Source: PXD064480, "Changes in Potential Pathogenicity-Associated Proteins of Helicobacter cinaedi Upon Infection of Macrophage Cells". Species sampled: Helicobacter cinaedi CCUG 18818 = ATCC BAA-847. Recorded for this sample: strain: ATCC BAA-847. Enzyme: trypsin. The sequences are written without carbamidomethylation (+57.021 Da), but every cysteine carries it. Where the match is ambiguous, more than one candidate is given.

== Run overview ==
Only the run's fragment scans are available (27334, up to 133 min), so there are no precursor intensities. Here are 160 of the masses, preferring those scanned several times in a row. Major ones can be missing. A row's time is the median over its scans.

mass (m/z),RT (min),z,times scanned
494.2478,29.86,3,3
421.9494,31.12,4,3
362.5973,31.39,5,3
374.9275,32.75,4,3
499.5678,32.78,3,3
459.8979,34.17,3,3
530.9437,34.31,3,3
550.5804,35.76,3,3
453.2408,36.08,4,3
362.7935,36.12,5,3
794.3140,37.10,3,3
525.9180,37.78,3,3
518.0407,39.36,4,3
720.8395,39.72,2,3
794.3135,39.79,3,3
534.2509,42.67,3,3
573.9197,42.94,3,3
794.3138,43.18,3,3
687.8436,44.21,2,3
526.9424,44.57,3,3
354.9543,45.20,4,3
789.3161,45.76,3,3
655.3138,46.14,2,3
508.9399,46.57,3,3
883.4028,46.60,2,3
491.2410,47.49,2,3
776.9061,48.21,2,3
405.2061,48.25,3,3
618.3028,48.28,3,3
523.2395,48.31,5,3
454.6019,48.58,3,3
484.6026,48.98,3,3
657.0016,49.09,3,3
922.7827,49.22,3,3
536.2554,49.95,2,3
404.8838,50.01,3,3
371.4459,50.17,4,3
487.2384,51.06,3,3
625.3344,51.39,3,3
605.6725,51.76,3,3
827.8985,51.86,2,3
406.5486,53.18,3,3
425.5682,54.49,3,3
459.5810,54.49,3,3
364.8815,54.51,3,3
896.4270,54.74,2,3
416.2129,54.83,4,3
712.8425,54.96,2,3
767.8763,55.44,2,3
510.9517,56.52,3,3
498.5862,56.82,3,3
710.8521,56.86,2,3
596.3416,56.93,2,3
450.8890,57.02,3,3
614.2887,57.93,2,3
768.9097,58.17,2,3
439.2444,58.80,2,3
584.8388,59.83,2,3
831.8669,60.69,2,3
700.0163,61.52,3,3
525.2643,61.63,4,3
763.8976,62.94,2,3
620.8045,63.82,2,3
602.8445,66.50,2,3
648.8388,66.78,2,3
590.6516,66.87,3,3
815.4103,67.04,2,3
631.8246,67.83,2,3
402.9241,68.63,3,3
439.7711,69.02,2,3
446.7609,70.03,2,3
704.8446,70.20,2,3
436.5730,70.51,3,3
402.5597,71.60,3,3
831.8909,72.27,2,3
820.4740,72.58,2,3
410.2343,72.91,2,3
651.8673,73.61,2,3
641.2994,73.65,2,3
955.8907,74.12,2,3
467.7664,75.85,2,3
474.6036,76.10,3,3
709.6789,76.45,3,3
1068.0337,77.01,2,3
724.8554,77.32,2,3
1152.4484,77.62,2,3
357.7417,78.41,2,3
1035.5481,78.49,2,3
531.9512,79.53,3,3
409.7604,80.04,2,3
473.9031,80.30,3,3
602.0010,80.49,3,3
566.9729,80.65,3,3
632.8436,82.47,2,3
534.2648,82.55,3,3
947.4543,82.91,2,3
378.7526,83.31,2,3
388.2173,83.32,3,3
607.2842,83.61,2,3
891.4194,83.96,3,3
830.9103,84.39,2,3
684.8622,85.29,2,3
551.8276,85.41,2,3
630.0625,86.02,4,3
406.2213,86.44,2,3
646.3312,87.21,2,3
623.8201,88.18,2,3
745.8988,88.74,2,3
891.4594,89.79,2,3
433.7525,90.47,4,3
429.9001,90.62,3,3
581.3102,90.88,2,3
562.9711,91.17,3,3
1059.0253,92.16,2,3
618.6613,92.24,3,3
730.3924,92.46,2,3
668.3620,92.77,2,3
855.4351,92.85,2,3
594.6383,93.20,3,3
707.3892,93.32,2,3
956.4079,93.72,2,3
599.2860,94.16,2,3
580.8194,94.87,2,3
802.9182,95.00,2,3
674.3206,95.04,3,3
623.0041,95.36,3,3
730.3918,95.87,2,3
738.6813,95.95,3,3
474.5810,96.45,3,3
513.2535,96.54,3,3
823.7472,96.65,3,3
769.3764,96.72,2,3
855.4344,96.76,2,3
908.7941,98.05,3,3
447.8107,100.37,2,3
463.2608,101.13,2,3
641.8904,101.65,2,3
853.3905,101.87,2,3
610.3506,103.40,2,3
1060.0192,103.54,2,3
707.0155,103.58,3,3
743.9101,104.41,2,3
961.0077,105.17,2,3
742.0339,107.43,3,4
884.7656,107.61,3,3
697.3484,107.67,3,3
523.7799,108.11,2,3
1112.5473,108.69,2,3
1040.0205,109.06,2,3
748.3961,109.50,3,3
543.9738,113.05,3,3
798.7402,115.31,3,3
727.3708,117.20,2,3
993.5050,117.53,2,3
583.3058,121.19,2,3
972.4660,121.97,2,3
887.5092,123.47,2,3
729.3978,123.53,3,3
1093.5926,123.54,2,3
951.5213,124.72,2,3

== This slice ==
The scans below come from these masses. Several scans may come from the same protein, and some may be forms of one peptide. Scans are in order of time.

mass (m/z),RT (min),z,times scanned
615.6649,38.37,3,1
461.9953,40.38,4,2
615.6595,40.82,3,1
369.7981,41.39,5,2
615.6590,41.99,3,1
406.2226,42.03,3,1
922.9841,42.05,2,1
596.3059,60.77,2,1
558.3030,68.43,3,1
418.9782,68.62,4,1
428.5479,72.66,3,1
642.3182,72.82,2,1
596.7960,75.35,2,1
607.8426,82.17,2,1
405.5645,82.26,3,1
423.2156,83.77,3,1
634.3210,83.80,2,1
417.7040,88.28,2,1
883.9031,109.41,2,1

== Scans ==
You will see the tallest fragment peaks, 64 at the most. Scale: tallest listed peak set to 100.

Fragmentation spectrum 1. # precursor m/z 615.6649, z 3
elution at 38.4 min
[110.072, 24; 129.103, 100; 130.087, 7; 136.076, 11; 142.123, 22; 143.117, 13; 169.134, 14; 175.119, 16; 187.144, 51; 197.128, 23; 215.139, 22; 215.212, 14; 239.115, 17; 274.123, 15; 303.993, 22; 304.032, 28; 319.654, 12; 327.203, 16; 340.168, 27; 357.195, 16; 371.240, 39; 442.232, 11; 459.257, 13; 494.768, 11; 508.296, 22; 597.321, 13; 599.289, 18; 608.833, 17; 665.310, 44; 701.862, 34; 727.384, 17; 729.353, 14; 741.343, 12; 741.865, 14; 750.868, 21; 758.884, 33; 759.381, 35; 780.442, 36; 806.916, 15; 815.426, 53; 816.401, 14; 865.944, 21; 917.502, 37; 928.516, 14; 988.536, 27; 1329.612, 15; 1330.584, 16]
Assigned peaks:
110.072 → Imm-H
175.119 → y1
187.144 → a2
197.128 → b2-H2O
215.139 → b2
371.240 → y3
459.257 → y8(2+)
494.768 → y9(2+)
508.296 → y4
608.833 → y11(2+)
701.862 → y13(2+)
758.884 → y14(2+)
759.381 → y14(2+) 13C
780.442 → y7
806.916 → y15-NH3(2+)
815.426 → y15(2+)
865.944 → y16(2+)
917.502 → y8
988.536 → y9
Best match: LTLNGEEVAHGSKHPVR picked at isotope +1
Conf.: 99%
Protein: Uncharacterized protein (HCBAA847_0965, A0AAI8QGZ6)

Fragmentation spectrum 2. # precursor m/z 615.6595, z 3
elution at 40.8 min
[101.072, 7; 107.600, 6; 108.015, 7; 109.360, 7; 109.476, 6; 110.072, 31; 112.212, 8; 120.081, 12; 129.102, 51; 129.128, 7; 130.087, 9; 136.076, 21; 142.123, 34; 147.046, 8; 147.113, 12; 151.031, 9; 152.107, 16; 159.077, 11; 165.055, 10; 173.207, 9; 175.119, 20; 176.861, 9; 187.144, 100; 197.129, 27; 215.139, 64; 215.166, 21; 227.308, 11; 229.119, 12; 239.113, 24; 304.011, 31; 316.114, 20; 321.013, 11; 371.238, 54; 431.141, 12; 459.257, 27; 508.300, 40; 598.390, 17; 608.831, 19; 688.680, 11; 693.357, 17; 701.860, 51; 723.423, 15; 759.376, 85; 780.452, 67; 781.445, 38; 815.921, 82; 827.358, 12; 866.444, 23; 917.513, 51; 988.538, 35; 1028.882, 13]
Assigned peaks:
110.072 → Imm-H
175.119 → y1
187.144 → a2
197.129 → b2-H2O
215.139 → b2
229.119 → internal LN(+0.98)
316.114 → internal GEE
371.238 → y3
431.141 → internal N(+0.98)GEE
459.257 → y8(2+)
508.300 → y4
608.831 → y11(2+)
693.357 → y13-NH3(2+)
701.860 → y13(2+)
723.423 → y6
759.376 → y14(2+)
780.452 → y7
815.921 → y15(2+)
866.444 → y16(2+)
917.513 → y8
988.538 → y9
Best match: LTLN(+0.98)GEEVAHGSKHPVR
Conf.: 99%
Protein: Uncharacterized protein (HCBAA847_0965, A0AAI8QGZ6)

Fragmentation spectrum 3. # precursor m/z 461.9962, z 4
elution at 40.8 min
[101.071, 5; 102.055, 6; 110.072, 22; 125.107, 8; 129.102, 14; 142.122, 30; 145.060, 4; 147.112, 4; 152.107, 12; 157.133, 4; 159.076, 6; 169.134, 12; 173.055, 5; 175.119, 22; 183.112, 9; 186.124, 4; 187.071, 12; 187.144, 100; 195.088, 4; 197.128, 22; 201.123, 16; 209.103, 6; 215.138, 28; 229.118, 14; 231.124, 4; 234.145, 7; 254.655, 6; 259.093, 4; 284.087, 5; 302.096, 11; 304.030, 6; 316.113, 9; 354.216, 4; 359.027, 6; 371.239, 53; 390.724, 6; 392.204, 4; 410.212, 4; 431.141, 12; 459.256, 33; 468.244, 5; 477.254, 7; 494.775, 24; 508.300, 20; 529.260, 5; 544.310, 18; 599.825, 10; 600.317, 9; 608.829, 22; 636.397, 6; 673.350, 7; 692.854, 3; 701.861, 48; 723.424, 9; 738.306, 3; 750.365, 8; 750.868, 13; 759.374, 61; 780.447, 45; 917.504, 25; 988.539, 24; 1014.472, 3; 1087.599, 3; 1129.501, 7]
Same neutral mass as scan 2, in a different charge state and at about the same time. Recurring here: scan 2's y6, y7, y8, y8(2+), y9, y11(2+), y13(2+) and y14(2+).
Assigned peaks:
102.055 → Imm-E
110.072 → Imm-H
145.060 → internal GS
159.076 → internal GE-CO
173.055 → internal N(+0.98)G
175.119 → y1
186.124 → y3(2+)
187.071 → internal GE
187.144 → a2
195.088 → internal HG
197.128 → b2-H2O
201.123 → internal LN(+0.98)-CO
209.103 → internal AH
215.138 → b2
229.118 → internal LN(+0.98)
254.655 → y4(2+)
259.093 → internal EE
284.087 → internal N(+0.98)GE-H2O
302.096 → internal N(+0.98)GE
316.113 → internal GEE
354.216 → y3-NH3
371.239 → y3
390.724 → y7(2+)
410.212 → internal HGSK
431.141 → internal N(+0.98)GEE
459.256 → y8(2+)
468.244 → y13(3+)
494.775 → y9(2+)
508.300 → y4
544.310 → y10(2+)
599.825 → y11-H2O(2+)
600.317 → y11-NH3(2+)
608.829 → y11(2+)
636.397 → y5
673.350 → y12(2+)
692.854 → y13-H2O(2+)
701.861 → y13(2+)
723.424 → y6
750.365 → y14-H2O(2+)
750.868 → y14-NH3(2+)
759.374 → y14(2+)
780.447 → y7
917.504 → y8
988.539 → y9
1087.599 → y10
Best match: LTLN(+0.98)GEEVAHGSKHPVR
Conf.: 90%
Protein: Uncharacterized protein (HCBAA847_0965, A0AAI8QGZ6)

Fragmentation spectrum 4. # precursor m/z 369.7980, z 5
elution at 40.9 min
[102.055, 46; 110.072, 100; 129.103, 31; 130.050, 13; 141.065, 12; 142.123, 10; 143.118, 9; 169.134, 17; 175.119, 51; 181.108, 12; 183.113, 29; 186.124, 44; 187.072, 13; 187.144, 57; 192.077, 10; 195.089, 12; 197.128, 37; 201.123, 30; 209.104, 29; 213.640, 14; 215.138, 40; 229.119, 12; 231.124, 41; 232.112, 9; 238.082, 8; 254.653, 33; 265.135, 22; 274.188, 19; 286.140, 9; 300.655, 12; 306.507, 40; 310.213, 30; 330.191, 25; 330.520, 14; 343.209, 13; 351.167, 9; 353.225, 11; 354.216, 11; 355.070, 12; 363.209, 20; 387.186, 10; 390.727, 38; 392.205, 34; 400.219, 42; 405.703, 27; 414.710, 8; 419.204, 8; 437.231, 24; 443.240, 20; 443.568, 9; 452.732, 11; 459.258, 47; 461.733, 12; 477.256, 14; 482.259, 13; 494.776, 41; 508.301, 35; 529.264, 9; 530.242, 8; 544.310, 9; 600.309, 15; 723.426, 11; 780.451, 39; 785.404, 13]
Same neutral mass as scan 3, at another charge and at about the same time. Shared peaks include that scan's y4, y4(2+), y6, y7, y7(2+), y8(2+), y9(2+) and y10(2+).
Assigned peaks:
102.055 → Imm-E
110.072 → Imm-H
175.119 → y1
181.108 → internal AH-CO
186.124 → y3(2+)
187.072 → internal GE
187.144 → a2
195.089 → internal HG
197.128 → b2-H2O
201.123 → internal LN(+0.98)-CO
209.104 → internal AH
215.138 → b2
229.119 → internal LN(+0.98)
254.653 → y4(2+)
274.188 → y2
286.140 → internal LN(+0.98)G
306.507 → y8(3+)
310.213 → b3-H2O
354.216 → y3-NH3
363.209 → y10(3+)
387.186 → internal TLN(+0.98)G
390.727 → y7(2+)
459.258 → y8(2+)
482.259 → b5-H2O
494.776 → y9(2+)
508.301 → y4
544.310 → y10(2+)
723.426 → y6
780.451 → y7
Best match: LTLN(+0.98)GEEVAHGSKHPVR
Conf.: 90%
Protein: Uncharacterized protein (HCBAA847_0965, A0AAI8QGZ6)

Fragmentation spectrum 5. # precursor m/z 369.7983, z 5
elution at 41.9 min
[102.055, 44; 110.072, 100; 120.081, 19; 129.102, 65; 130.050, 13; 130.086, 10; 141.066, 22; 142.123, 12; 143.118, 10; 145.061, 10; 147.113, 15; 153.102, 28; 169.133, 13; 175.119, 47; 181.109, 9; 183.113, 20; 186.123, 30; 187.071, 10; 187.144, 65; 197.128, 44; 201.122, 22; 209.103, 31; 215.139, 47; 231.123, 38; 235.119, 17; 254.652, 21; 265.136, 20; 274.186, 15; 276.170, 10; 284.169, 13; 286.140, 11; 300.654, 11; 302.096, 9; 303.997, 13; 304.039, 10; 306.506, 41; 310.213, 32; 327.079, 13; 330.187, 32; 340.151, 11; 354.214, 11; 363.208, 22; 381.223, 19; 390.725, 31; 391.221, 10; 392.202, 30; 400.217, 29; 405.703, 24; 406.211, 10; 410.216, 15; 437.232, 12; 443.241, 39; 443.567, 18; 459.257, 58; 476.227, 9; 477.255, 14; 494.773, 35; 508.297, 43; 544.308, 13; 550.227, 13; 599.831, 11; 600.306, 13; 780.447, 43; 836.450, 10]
Same neutral mass as scan 3, in a different charge state. The peaks in common include scan 3's y3(2+), y4, y4(2+), y7, y7(2+), y8(2+), y9(2+) and y10(2+).
Assigned peaks:
102.055 → Imm-E
110.072 → Imm-H
145.061 → internal GS
175.119 → y1
181.109 → internal AH-CO
186.123 → y3(2+)
187.071 → internal GE
187.144 → a2
197.128 → b2-H2O
209.103 → internal AH
215.139 → b2
235.119 → internal HP
254.652 → y4(2+)
274.186 → y2
286.140 → internal LN(+0.98)G
302.096 → internal N(+0.98)GE
306.506 → y8(3+)
310.213 → b3-H2O
330.187 → y9(3+)
354.214 → y3-NH3
363.208 → y10(3+)
390.725 → y7(2+)
410.216 → internal HGSK
459.257 → y8(2+)
494.773 → y9(2+)
508.297 → y4
544.308 → y10(2+)
599.831 → y11-H2O(2+)
780.447 → y7
Best match: LTLN(+0.98)GEEVAHGSKHPVR
Conf.: 90%
Protein: Uncharacterized protein (HCBAA847_0965, A0AAI8QGZ6)

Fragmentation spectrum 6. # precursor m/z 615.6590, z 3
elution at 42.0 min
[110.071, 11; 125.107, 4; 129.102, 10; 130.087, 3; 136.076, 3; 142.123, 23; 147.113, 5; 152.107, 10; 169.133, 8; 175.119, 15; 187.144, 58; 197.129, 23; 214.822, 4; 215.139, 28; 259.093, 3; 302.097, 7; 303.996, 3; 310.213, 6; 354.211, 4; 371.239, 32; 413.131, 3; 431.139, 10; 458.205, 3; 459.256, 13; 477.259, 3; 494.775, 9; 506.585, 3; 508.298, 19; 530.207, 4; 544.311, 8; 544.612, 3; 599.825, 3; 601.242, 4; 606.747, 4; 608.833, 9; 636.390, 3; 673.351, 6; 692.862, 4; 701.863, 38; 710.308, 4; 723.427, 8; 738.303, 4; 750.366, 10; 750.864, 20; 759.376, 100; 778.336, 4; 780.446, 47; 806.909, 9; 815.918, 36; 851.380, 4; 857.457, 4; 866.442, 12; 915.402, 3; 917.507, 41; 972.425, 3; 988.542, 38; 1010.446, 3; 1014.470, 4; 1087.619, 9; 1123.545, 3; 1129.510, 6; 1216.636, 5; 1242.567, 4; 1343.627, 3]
The same neutral mass as scan 5, in a different charge state and at about the same time. Shared peaks include that scan's b2, y1, y4, y7, y8(2+), y9(2+) and y10(2+).
Assigned peaks:
110.071 → Imm-H
175.119 → y1
187.144 → a2
197.129 → b2-H2O
215.139 → b2
259.093 → internal EE
302.097 → internal N(+0.98)GE
310.213 → b3-H2O
354.211 → y3-NH3
371.239 → y3
431.139 → internal N(+0.98)GEE
459.256 → y8(2+)
494.775 → y9(2+)
506.585 → y14(3+)
508.298 → y4
544.311 → y10(2+)
599.825 → y11-H2O(2+)
608.833 → y11(2+)
636.390 → y5
673.351 → y12(2+)
692.862 → y13-H2O(2+)
701.863 → y13(2+)
723.427 → y6
750.366 → y14-H2O(2+)
750.864 → y14-NH3(2+)
759.376 → y14(2+)
780.446 → y7
806.909 → y15-H2O(2+)
815.918 → y15(2+)
866.442 → y16(2+)
917.507 → y8
988.542 → y9
1087.619 → y10
Best match: LTLN(+0.98)GEEVAHGSKHPVR
Conf.: 99%
Protein: Uncharacterized protein (HCBAA847_0965, A0AAI8QGZ6)

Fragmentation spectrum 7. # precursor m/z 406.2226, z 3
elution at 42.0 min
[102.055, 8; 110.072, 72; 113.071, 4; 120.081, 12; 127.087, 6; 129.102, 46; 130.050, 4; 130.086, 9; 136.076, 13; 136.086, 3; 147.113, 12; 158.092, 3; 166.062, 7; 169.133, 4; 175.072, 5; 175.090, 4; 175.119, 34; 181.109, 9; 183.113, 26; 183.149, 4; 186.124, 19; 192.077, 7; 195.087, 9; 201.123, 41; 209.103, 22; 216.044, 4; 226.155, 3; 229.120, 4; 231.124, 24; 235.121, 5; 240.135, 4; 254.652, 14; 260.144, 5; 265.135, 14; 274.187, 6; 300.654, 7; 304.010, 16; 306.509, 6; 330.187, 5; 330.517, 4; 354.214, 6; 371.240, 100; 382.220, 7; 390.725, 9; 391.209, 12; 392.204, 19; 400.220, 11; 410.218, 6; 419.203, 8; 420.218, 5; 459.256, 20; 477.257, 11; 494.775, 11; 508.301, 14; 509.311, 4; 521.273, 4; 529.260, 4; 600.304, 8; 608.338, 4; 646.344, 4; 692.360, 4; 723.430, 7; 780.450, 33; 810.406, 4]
Compared with scan 4, the neutral mass is about 628.31 Da lighter. Shared peaks include that scan's y4, y4(2+), y6, y7, y7(2+), y8(2+), y8(3+) and y9(2+).
Assigned peaks:
102.055 → a1
110.072 → Imm-H
158.092 → y1-NH3
175.119 → y1
181.109 → internal AH-CO
186.124 → y3(2+)
195.087 → internal HG
201.123 → a2
209.103 → internal AH
229.120 → b2
235.121 → internal HP
254.652 → y4(2+)
274.187 → y2
306.509 → y8(3+)
330.187 → y9(3+)
354.214 → y3-NH3
371.240 → y3
382.220 → y7-NH3(2+)
390.725 → y7(2+)
400.220 → precursor-H2O(3+)
410.218 → internal HGSK
419.203 → b4-H2O
459.256 → y8(2+)
494.775 → y9(2+)
508.301 → y4
723.430 → y6
780.450 → y7
Best match: EVAHGSKHPVR
Conf.: 99%
Protein: Uncharacterized protein (HCBAA847_0965, A0AAI8QGZ6)

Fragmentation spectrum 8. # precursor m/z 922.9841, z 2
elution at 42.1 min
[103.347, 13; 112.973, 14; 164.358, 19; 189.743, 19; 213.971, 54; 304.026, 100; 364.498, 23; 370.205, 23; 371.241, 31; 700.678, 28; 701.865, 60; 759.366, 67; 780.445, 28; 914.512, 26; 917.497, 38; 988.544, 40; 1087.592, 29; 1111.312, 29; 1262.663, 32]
The same neutral mass as scan 6, in a different charge state and at about the same time. Shared peaks include scan 6's y3, y7, y8, y9, y13(2+) and y14(2+).
Assigned peaks:
371.241 → y3
701.865 → y13(2+)
759.366 → y14(2+)
780.445 → y7
917.497 → y8
988.544 → y9
1087.592 → y10
Best match: LTLN(+0.98)GEEVAHGSKHPVR
Conf.: 90%
Protein: Uncharacterized protein (HCBAA847_0965, A0AAI8QGZ6)

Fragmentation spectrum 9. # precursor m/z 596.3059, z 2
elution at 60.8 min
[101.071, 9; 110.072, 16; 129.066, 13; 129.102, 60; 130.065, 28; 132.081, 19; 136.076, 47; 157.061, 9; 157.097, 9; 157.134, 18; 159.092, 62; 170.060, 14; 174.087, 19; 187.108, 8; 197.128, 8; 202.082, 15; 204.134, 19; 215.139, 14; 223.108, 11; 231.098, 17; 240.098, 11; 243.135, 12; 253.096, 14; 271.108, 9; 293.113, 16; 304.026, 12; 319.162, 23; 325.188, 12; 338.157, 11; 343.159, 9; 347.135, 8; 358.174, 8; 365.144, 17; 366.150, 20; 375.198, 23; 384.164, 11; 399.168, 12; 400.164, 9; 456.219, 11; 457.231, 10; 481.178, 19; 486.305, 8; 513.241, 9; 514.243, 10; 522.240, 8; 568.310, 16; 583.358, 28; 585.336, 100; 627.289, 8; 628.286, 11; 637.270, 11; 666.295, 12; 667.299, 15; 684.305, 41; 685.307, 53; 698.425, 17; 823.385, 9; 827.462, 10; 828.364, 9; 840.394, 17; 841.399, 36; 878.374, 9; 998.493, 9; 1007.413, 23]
Assigned peaks:
129.102 → y1-H2O
136.076 → Imm-Y
174.087 → a2
202.082 → b2
325.188 → internal PLN
347.135 → b3-H2O
358.174 → y3-NH3
365.144 → b3
375.198 → y3
568.310 → y5-NH3
585.336 → y5
698.425 → y6
827.462 → y7
Best match: NSYEIPLNNK
Conf.: 99%
Protein: Uncharacterized protein (HCBAA847_0965, A0AAI8QGZ6)

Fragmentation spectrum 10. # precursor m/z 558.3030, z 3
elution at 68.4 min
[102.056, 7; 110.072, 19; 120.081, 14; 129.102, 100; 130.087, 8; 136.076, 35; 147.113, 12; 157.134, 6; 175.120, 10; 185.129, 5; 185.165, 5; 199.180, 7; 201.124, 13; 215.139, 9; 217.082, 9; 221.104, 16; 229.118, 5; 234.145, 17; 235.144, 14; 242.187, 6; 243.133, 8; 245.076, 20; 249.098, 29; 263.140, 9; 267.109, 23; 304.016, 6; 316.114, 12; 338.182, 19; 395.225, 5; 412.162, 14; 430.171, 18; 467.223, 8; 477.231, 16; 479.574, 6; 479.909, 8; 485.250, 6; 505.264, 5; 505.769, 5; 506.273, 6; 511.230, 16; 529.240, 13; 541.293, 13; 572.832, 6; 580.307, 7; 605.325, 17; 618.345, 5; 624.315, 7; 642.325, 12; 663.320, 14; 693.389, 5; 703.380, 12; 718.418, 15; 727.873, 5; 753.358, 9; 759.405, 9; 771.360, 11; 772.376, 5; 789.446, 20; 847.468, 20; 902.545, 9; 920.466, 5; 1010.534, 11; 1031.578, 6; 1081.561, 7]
Assigned peaks:
102.056 → a1
110.072 → Imm-H
129.102 → y1-H2O
130.087 → y1-NH3
136.076 → Imm-Y
147.113 → y1
157.134 → internal IA-CO
185.129 → internal IA
215.139 → internal IE-CO
217.082 → internal ES
234.145 → y2
235.144 → internal YV-CO
242.187 → internal LK
243.133 → internal IE
249.098 → b2-H2O
263.140 → internal YV
267.109 → b2
395.225 → y7(2+)
412.162 → b3-H2O
430.171 → b3
477.231 → y4
505.264 → internal YVIE
511.230 → b4-H2O
529.240 → b4
572.832 → y10(2+)
605.325 → y5
624.315 → b5-H2O
642.325 → b5
753.358 → b6-H2O
771.360 → b6
789.446 → y7
1031.578 → y9
Best match: EHYVIEIALKNESK
Conf.: 99%
Protein: Uncharacterized protein (HCBAA847_0965, A0AAI8QGZ6)

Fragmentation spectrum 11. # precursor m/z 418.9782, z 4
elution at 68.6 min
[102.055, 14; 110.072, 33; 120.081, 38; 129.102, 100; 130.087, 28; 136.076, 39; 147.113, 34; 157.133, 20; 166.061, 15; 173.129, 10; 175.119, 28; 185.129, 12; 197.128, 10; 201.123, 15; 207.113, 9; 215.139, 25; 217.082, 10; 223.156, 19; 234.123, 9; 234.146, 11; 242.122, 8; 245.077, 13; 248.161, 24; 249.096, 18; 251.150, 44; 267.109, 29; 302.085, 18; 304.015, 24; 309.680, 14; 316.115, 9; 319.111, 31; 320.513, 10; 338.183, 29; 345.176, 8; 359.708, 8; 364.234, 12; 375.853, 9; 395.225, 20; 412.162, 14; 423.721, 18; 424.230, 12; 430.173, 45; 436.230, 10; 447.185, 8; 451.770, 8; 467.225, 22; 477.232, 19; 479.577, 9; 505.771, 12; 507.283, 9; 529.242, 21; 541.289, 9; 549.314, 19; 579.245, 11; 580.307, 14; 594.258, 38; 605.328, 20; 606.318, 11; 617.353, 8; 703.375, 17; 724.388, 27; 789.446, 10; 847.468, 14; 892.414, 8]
The same neutral mass as scan 10, at another charge and at about the same time. Shared peaks include scan 10's b3, b4, y1, y2, y4, y5, y7 and y7(2+).
Assigned peaks:
102.055 → a1
110.072 → Imm-H
129.102 → y1-H2O
130.087 → y1-NH3
136.076 → Imm-Y
147.113 → y1
234.146 → y2
249.096 → b2-H2O
267.109 → b2
345.176 → y3-H2O
359.708 → y6(2+)
395.225 → y7(2+)
412.162 → b3-H2O
430.173 → b3
451.770 → y8(2+)
477.232 → y4
507.283 → y9-H2O(2+)
529.242 → b4
605.328 → y5
789.446 → y7
Best match: EHYVIEIALKNESK
Conf.: 99%
Protein: Uncharacterized protein (HCBAA847_0965, A0AAI8QGZ6)

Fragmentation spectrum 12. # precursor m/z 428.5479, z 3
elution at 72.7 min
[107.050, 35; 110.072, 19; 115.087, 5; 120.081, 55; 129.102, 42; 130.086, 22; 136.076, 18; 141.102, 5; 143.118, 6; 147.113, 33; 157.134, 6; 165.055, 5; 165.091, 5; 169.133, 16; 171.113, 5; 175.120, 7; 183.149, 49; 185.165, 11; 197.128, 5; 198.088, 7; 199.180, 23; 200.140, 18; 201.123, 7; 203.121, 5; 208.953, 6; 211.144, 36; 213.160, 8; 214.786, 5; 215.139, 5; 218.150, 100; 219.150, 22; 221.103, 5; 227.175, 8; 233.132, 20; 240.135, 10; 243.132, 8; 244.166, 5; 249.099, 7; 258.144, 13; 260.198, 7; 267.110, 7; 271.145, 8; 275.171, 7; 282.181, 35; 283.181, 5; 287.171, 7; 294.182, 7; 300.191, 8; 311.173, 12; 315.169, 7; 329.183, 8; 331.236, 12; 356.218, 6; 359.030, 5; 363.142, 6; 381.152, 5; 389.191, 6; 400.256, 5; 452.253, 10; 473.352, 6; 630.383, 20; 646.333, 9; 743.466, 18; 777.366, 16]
Assigned peaks:
110.072 → Imm-H
120.081 → Imm-F
129.102 → y1-H2O
130.086 → y1-NH3
147.113 → y1
197.128 → b2-CH4SO
233.132 → a2
294.182 → y2
389.191 → y7(2+)
452.253 → y4
646.333 → y6
777.366 → y7
Best match: M(+15.99)LFVMGHSAFK
Conf.: 95%
Protein: Uncharacterized protein (HCBAA847_0965, A0AAI8QGZ6)

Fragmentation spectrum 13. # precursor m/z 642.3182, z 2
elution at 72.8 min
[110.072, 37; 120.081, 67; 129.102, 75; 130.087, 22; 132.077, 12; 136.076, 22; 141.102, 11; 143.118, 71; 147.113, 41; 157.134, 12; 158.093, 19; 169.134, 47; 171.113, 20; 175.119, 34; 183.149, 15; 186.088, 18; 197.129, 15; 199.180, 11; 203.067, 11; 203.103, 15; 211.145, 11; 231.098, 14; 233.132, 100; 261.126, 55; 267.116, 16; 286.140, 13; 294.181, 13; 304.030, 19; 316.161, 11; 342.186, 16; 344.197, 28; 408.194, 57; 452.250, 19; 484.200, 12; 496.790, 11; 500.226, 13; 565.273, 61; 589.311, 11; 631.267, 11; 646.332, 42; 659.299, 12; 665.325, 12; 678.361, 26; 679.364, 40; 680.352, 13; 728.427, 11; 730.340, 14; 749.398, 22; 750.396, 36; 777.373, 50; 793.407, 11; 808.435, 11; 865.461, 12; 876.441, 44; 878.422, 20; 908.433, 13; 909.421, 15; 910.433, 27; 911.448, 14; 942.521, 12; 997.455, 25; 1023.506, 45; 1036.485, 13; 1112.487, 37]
Same neutral mass as scan 12, in a different charge state and at about the same time. Shared peaks include that scan's y1, y2, y4, y6 and y7.
Assigned peaks:
110.072 → Imm-H
120.081 → Imm-F
129.102 → y1-H2O
130.087 → y1-NH3
147.113 → y1
197.129 → b2-CH4SO
233.132 → a2
261.126 → b2
294.181 → y2
344.197 → b3-CH4SO
408.194 → b3
452.250 → y4
589.311 → y5
646.332 → y6
777.373 → y7
876.441 → y8
1023.506 → y9
Best match: M(+15.99)LFVMGHSAFK
Conf.: 99%
Protein: Uncharacterized protein (HCBAA847_0965, A0AAI8QGZ6)
Further peaks fit a co-eluting peptide: GIDSCAIGGFER/2 at m/z 641.30, with b2 171.113, y1 175.119, b3 286.140, y5 565.273, y6 678.361, y7 749.398, y8 909.421

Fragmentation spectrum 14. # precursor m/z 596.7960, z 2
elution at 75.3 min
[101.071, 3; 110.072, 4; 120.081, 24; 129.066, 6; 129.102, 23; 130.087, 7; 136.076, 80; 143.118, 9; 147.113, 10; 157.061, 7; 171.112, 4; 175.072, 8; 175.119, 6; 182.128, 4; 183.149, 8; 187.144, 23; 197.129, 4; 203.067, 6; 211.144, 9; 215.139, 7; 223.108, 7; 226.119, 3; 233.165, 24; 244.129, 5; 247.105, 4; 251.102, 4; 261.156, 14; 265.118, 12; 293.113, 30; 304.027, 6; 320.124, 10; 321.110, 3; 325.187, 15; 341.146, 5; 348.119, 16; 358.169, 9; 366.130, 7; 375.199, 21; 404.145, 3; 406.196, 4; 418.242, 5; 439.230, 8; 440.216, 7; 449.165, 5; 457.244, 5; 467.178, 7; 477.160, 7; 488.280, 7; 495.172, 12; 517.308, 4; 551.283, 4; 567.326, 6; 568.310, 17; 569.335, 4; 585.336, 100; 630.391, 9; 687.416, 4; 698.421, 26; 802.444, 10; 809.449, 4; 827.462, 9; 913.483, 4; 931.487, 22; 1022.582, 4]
Against scan 9, the neutral mass is about 0.98 Da heavier. Recurring here: scan 9's y3, y5, y6 and y7. Shifted by that mass: that scan's b2 to 203.067, b3 to 366.130.
Assigned peaks:
129.102 → y1-H2O
130.087 → y1-NH3
136.076 → Imm-Y
147.113 → y1
175.072 → a2
183.149 → internal IP-CO
203.067 → b2
211.144 → internal IP
223.108 → internal SY-CO
244.129 → y2-NH3
251.102 → internal SY
261.156 → y2
265.118 → internal YE-CO
293.113 → internal YE
325.187 → internal PLN
348.119 → b3-H2O
358.169 → y3-NH3
366.130 → b3
375.199 → y3
406.196 → internal YEI
439.230 → internal PLNN
467.178 → a4
477.160 → b4-H2O
488.280 → y4
495.172 → b4
568.310 → y5-NH3
585.336 → y5
698.421 → y6
809.449 → y7-H2O
827.462 → y7
Best match: N(+0.98)SYEIPLNNK
Conf.: 99%
Protein: Uncharacterized protein (HCBAA847_0965, A0AAI8QGZ6)

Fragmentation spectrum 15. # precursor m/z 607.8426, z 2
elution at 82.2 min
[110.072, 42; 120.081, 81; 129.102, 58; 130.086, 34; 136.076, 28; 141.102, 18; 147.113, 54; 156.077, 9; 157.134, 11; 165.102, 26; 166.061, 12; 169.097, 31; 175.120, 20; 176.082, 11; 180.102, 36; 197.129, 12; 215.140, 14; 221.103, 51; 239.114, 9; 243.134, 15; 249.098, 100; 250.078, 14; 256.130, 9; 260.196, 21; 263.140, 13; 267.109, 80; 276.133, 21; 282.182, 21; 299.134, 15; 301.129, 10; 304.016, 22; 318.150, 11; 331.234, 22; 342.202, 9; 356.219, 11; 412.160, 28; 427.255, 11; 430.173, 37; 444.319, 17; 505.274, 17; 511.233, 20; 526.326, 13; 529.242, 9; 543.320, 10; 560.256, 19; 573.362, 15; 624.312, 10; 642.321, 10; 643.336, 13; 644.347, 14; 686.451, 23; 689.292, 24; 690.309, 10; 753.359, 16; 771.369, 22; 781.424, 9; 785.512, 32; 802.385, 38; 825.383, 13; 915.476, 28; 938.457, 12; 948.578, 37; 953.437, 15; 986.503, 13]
Relative to scan 11, the neutral mass is about 458.21 Da lighter. The peaks in common include scan 11's b2, b3, b4 and y1. Moved by the same mass: scan 11's y7 to 331.234 (y3 here).
Assigned peaks:
110.072 → Imm-H
129.102 → y1-H2O
130.086 → y1-NH3
136.076 → Imm-Y
147.113 → y1
215.140 → internal IE-CO
239.114 → a2
243.134 → internal IE
249.098 → b2-H2O
260.196 → y2
263.140 → internal YV
267.109 → b2
301.129 → internal HY
331.234 → y3
342.202 → internal VIE
356.219 → internal IEI
412.160 → b3-H2O
427.255 → internal IEIA
430.173 → b3
444.319 → y4
511.233 → b4-H2O
529.242 → b4
543.320 → y9(2+)
573.362 → y5
624.312 → b5-H2O
642.321 → b5
686.451 → y6
753.359 → b6-H2O
771.369 → b6
785.512 → y7
948.578 → y8
Best match: EHYVIEIALK
Conf.: 99%
Protein: Uncharacterized protein (HCBAA847_0965, A0AAI8QGZ6)

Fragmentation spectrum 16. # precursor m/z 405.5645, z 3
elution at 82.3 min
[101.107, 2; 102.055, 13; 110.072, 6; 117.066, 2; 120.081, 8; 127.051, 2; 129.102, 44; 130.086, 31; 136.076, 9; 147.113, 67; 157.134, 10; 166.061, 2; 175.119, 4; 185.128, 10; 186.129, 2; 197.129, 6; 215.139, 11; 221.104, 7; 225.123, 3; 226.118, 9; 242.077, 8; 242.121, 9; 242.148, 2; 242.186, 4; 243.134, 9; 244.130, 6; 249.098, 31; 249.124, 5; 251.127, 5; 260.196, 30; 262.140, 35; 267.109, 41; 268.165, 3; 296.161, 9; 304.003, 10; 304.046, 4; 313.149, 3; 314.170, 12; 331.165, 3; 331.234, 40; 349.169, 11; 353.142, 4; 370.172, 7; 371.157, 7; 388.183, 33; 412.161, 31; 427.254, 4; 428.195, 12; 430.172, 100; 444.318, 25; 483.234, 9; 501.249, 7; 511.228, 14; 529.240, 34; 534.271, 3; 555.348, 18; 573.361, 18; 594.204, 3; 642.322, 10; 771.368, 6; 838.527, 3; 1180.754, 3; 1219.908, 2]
Same neutral mass as scan 15, in a different charge state and at about the same time. Shared peaks include that scan's b4, b5, b6, y1, y2, y3, y4 and y5.
Assigned peaks:
101.107 → Imm-K
102.055 → a1
110.072 → Imm-H
129.102 → y1-H2O
130.086 → y1-NH3
136.076 → Imm-Y
147.113 → y1
157.134 → internal IA-CO
185.128 → internal IA
186.129 → internal IA 13C
215.139 → internal IE-CO
225.123 → internal IE-H2O
242.186 → y2-H2O
243.134 → internal IE
249.098 → b2-H2O
260.196 → y2
267.109 → b2
296.161 → internal EIA-H2O
314.170 → internal EIA
331.234 → y3
412.161 → b3-H2O
427.254 → internal IEIA
430.172 → b3
444.318 → y4
501.249 → a4
511.228 → b4-H2O
529.240 → b4
555.348 → y5-H2O
573.361 → y5
642.322 → b5
771.368 → b6
Best match: EHYVIEIALK
Conf.: 99%
Protein: Uncharacterized protein (HCBAA847_0965, A0AAI8QGZ6)

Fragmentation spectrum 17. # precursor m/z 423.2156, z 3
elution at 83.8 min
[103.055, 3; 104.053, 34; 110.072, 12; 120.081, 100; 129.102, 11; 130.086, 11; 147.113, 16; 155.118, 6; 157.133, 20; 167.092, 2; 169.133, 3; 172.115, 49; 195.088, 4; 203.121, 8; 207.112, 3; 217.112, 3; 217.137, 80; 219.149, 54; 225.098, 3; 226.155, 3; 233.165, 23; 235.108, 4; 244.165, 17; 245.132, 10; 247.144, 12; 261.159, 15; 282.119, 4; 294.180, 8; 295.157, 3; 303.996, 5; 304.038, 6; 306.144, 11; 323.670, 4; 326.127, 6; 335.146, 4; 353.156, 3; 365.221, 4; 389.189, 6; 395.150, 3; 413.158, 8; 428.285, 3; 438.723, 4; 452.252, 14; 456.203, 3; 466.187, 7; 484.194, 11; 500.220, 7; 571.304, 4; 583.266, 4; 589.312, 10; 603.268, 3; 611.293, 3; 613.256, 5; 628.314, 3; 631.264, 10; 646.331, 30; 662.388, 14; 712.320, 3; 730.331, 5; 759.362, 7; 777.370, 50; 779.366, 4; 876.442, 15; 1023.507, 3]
Relative to scan 13, the neutral mass is about 16.00 Da lighter. The peaks in common include scan 13's y1, y2, y4, y5, y6, y7, y8 and y9. Moved by the same mass: that scan's b2 to 245.132.
Assigned peaks:
104.053 → Imm-M
110.072 → Imm-H
120.081 → Imm-F
129.102 → y1-H2O
130.086 → y1-NH3
147.113 → y1
167.092 → internal GH-CO
195.088 → internal GH
217.137 → a2
219.149 → internal FV-CO
225.098 → internal HS
233.165 → internal LF-CO
245.132 → b2
247.144 → internal FV
261.159 → internal LF
282.119 → internal GHS
294.180 → y2
295.157 → y5(2+)
306.144 → internal SAF
323.670 → y6(2+)
326.127 → internal MGH
353.156 → internal GHSA
365.221 → y3
389.189 → y7(2+)
413.158 → internal MGHS
438.723 → y8(2+)
452.252 → y4
571.304 → y5-H2O
589.312 → y5
628.314 → y6-H2O
646.331 → y6
759.362 → y7-H2O
777.370 → y7
876.442 → y8
1023.507 → y9
Best match: MLFVMGHSAFK
Conf.: 99%
Protein: Uncharacterized protein (HCBAA847_0965, A0AAI8QGZ6)

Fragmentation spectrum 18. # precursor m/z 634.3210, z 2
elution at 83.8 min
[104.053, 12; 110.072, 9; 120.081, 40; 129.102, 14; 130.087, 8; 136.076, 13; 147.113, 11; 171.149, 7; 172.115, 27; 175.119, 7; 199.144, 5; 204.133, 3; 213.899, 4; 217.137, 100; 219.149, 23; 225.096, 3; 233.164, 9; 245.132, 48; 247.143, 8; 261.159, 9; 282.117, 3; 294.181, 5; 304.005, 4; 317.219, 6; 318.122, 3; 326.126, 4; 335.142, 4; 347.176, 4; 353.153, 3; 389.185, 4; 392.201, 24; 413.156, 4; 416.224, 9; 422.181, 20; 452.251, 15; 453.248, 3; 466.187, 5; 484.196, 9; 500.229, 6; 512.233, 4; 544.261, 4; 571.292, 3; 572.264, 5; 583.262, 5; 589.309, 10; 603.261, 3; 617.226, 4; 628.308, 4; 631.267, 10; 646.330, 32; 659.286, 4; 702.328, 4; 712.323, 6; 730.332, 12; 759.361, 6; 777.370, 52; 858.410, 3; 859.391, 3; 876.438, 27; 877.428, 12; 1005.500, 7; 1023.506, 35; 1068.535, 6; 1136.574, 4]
Same neutral mass as scan 17, at another charge and at about the same time. Recurring here: that scan's y2, y4, y5, y6, y7, y7(2+), y8 and y9.
Assigned peaks:
104.053 → Imm-M
110.072 → Imm-H
120.081 → Imm-F
129.102 → y1-H2O
130.087 → y1-NH3
147.113 → y1
217.137 → a2
219.149 → internal FV-CO
225.096 → internal HS
233.164 → internal LF-CO
245.132 → b2
247.143 → internal FV
261.159 → internal LF
282.117 → internal GHS
294.181 → y2
326.126 → internal MGH
389.185 → y7(2+)
392.201 → b3
413.156 → internal MGHS
452.251 → y4
571.292 → y5-H2O
589.309 → y5
646.330 → y6
759.361 → y7-H2O
777.370 → y7
876.438 → y8
1005.500 → y9-H2O
1023.506 → y9
Best match: MLFVMGHSAFK
Conf.: 99%
Protein: Uncharacterized protein (HCBAA847_0965, A0AAI8QGZ6)

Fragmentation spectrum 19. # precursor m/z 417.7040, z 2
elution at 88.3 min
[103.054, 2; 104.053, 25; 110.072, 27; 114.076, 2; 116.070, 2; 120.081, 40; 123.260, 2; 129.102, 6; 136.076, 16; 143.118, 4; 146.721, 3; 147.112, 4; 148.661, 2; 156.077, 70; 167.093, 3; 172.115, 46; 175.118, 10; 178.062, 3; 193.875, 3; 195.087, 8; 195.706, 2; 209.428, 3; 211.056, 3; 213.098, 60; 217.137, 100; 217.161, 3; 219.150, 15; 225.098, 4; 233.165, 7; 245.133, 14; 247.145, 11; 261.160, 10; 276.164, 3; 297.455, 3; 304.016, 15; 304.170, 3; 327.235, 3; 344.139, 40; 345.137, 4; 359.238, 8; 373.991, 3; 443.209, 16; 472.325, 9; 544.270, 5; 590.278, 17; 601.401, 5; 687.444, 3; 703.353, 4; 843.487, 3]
Against scan 17, this peptide measures about 433.23 Da lighter. Recurring here: scan 17's b2. Shifted by that mass: scan 17's y5 to 156.077 (y1 here), y6 to 213.098 (y2 here), y7 to 344.139 (y3 here), y8 to 443.209 (y4 here), y9 to 590.278 (y5 here).
Assigned peaks:
104.053 → Imm-M
110.072 → Imm-H
120.081 → Imm-F
156.077 → y1
195.087 → y2-H2O
213.098 → y2
217.137 → a2
219.150 → internal FV-CO
233.165 → internal LF-CO
245.133 → b2
247.145 → internal FV
261.160 → internal LF
344.139 → y3
443.209 → y4
590.278 → y5
703.353 → y6
Best match: MLFVMGH
Conf.: 99%
Protein: Uncharacterized protein (HCBAA847_0965, A0AAI8QGZ6)

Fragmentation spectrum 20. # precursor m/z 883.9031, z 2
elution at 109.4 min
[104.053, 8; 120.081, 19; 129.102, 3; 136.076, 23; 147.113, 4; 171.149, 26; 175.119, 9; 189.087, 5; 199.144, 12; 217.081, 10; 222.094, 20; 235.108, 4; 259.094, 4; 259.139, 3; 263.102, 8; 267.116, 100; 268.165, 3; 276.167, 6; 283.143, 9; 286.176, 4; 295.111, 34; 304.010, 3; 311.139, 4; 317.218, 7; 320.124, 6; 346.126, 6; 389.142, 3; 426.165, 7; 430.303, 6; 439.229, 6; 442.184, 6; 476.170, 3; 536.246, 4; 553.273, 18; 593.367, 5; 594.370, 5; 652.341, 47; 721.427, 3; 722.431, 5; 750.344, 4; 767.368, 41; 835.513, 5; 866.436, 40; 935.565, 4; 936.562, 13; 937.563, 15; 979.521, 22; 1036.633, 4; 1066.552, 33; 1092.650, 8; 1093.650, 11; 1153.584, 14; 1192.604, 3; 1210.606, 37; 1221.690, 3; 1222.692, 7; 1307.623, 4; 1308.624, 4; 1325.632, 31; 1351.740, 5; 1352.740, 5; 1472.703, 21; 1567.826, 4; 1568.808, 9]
Assigned peaks:
104.053 → Imm-M
120.081 → Imm-F
136.076 → Imm-Y
175.119 → y1
235.108 → internal FD-CO
259.139 → y2-NH3
263.102 → internal FD
267.116 → a2
276.167 → y2
283.143 → internal YF-CO
295.111 → b2
311.139 → internal YF
320.124 → internal FDG
426.165 → internal YFD
439.229 → y3
442.184 → b3
536.246 → y4-NH3
553.273 → y4
652.341 → y5
750.344 → y6-NH3
767.368 → y6
866.436 → y7
979.521 → y8
1066.552 → y9
1153.584 → y10
1192.604 → y11-H2O
1210.606 → y11
1307.623 → y12-H2O
1308.624 → y12-H2O 13C
1325.632 → y12
1472.703 → y13
Best match: MYFDGSSLVDVNYTR
Conf.: 99%
Protein: Uncharacterized protein (HCBAA847_0965, A0AAI8QGZ6)
Further peaks fit a co-eluting peptide: VVSEEEGVTLQYLGIK/2 at m/z 882.48, with y1 147.113, b2 199.144, b3 286.176, y3 317.218, y4 430.303, y5 593.367, y6 721.427

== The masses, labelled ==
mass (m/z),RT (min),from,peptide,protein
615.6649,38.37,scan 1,LTLNGEEVAHGSKHPVR picked at isotope +1,Uncharacterized protein (A0AAI8QGZ6)
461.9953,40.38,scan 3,LTLN(+0.98)GEEVAHGSKHPVR,Uncharacterized protein (A0AAI8QGZ6)
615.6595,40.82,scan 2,LTLN(+0.98)GEEVAHGSKHPVR,Uncharacterized protein (A0AAI8QGZ6)
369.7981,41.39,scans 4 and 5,LTLN(+0.98)GEEVAHGSKHPVR,Uncharacterized protein (A0AAI8QGZ6)
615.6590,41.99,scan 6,LTLN(+0.98)GEEVAHGSKHPVR,Uncharacterized protein (A0AAI8QGZ6)
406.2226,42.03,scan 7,EVAHGSKHPVR,Uncharacterized protein (A0AAI8QGZ6)
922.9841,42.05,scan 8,LTLN(+0.98)GEEVAHGSKHPVR,Uncharacterized protein (A0AAI8QGZ6)
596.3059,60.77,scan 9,NSYEIPLNNK,Uncharacterized protein (A0AAI8QGZ6)
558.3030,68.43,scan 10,EHYVIEIALKNESK,Uncharacterized protein (A0AAI8QGZ6)
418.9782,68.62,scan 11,EHYVIEIALKNESK,Uncharacterized protein (A0AAI8QGZ6)
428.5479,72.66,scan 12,M(+15.99)LFVMGHSAFK,Uncharacterized protein (A0AAI8QGZ6)
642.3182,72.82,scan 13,M(+15.99)LFVMGHSAFK,Uncharacterized protein (A0AAI8QGZ6)
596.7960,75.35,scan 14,N(+0.98)SYEIPLNNK,Uncharacterized protein (A0AAI8QGZ6)
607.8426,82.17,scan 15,EHYVIEIALK,Uncharacterized protein (A0AAI8QGZ6)
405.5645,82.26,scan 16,EHYVIEIALK,Uncharacterized protein (A0AAI8QGZ6)
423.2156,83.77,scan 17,MLFVMGHSAFK,Uncharacterized protein (A0AAI8QGZ6)
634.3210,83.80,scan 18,MLFVMGHSAFK,Uncharacterized protein (A0AAI8QGZ6)
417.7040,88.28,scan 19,MLFVMGH,Uncharacterized protein (A0AAI8QGZ6)
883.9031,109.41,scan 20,MYFDGSSLVDVNYTR,Uncharacterized protein (A0AAI8QGZ6)

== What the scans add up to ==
- Scans 1, 2, 3, 4, 5, 6, 7, 8, 9, 10, 11, 12, 13, 14, 15, 16, 17, 18, 19 and 20: 8 peptides of Uncharacterized protein (HCBAA847_0965, A0AAI8QGZ6). These scans cover residues 124-137 and 313-365 of its 375 residues.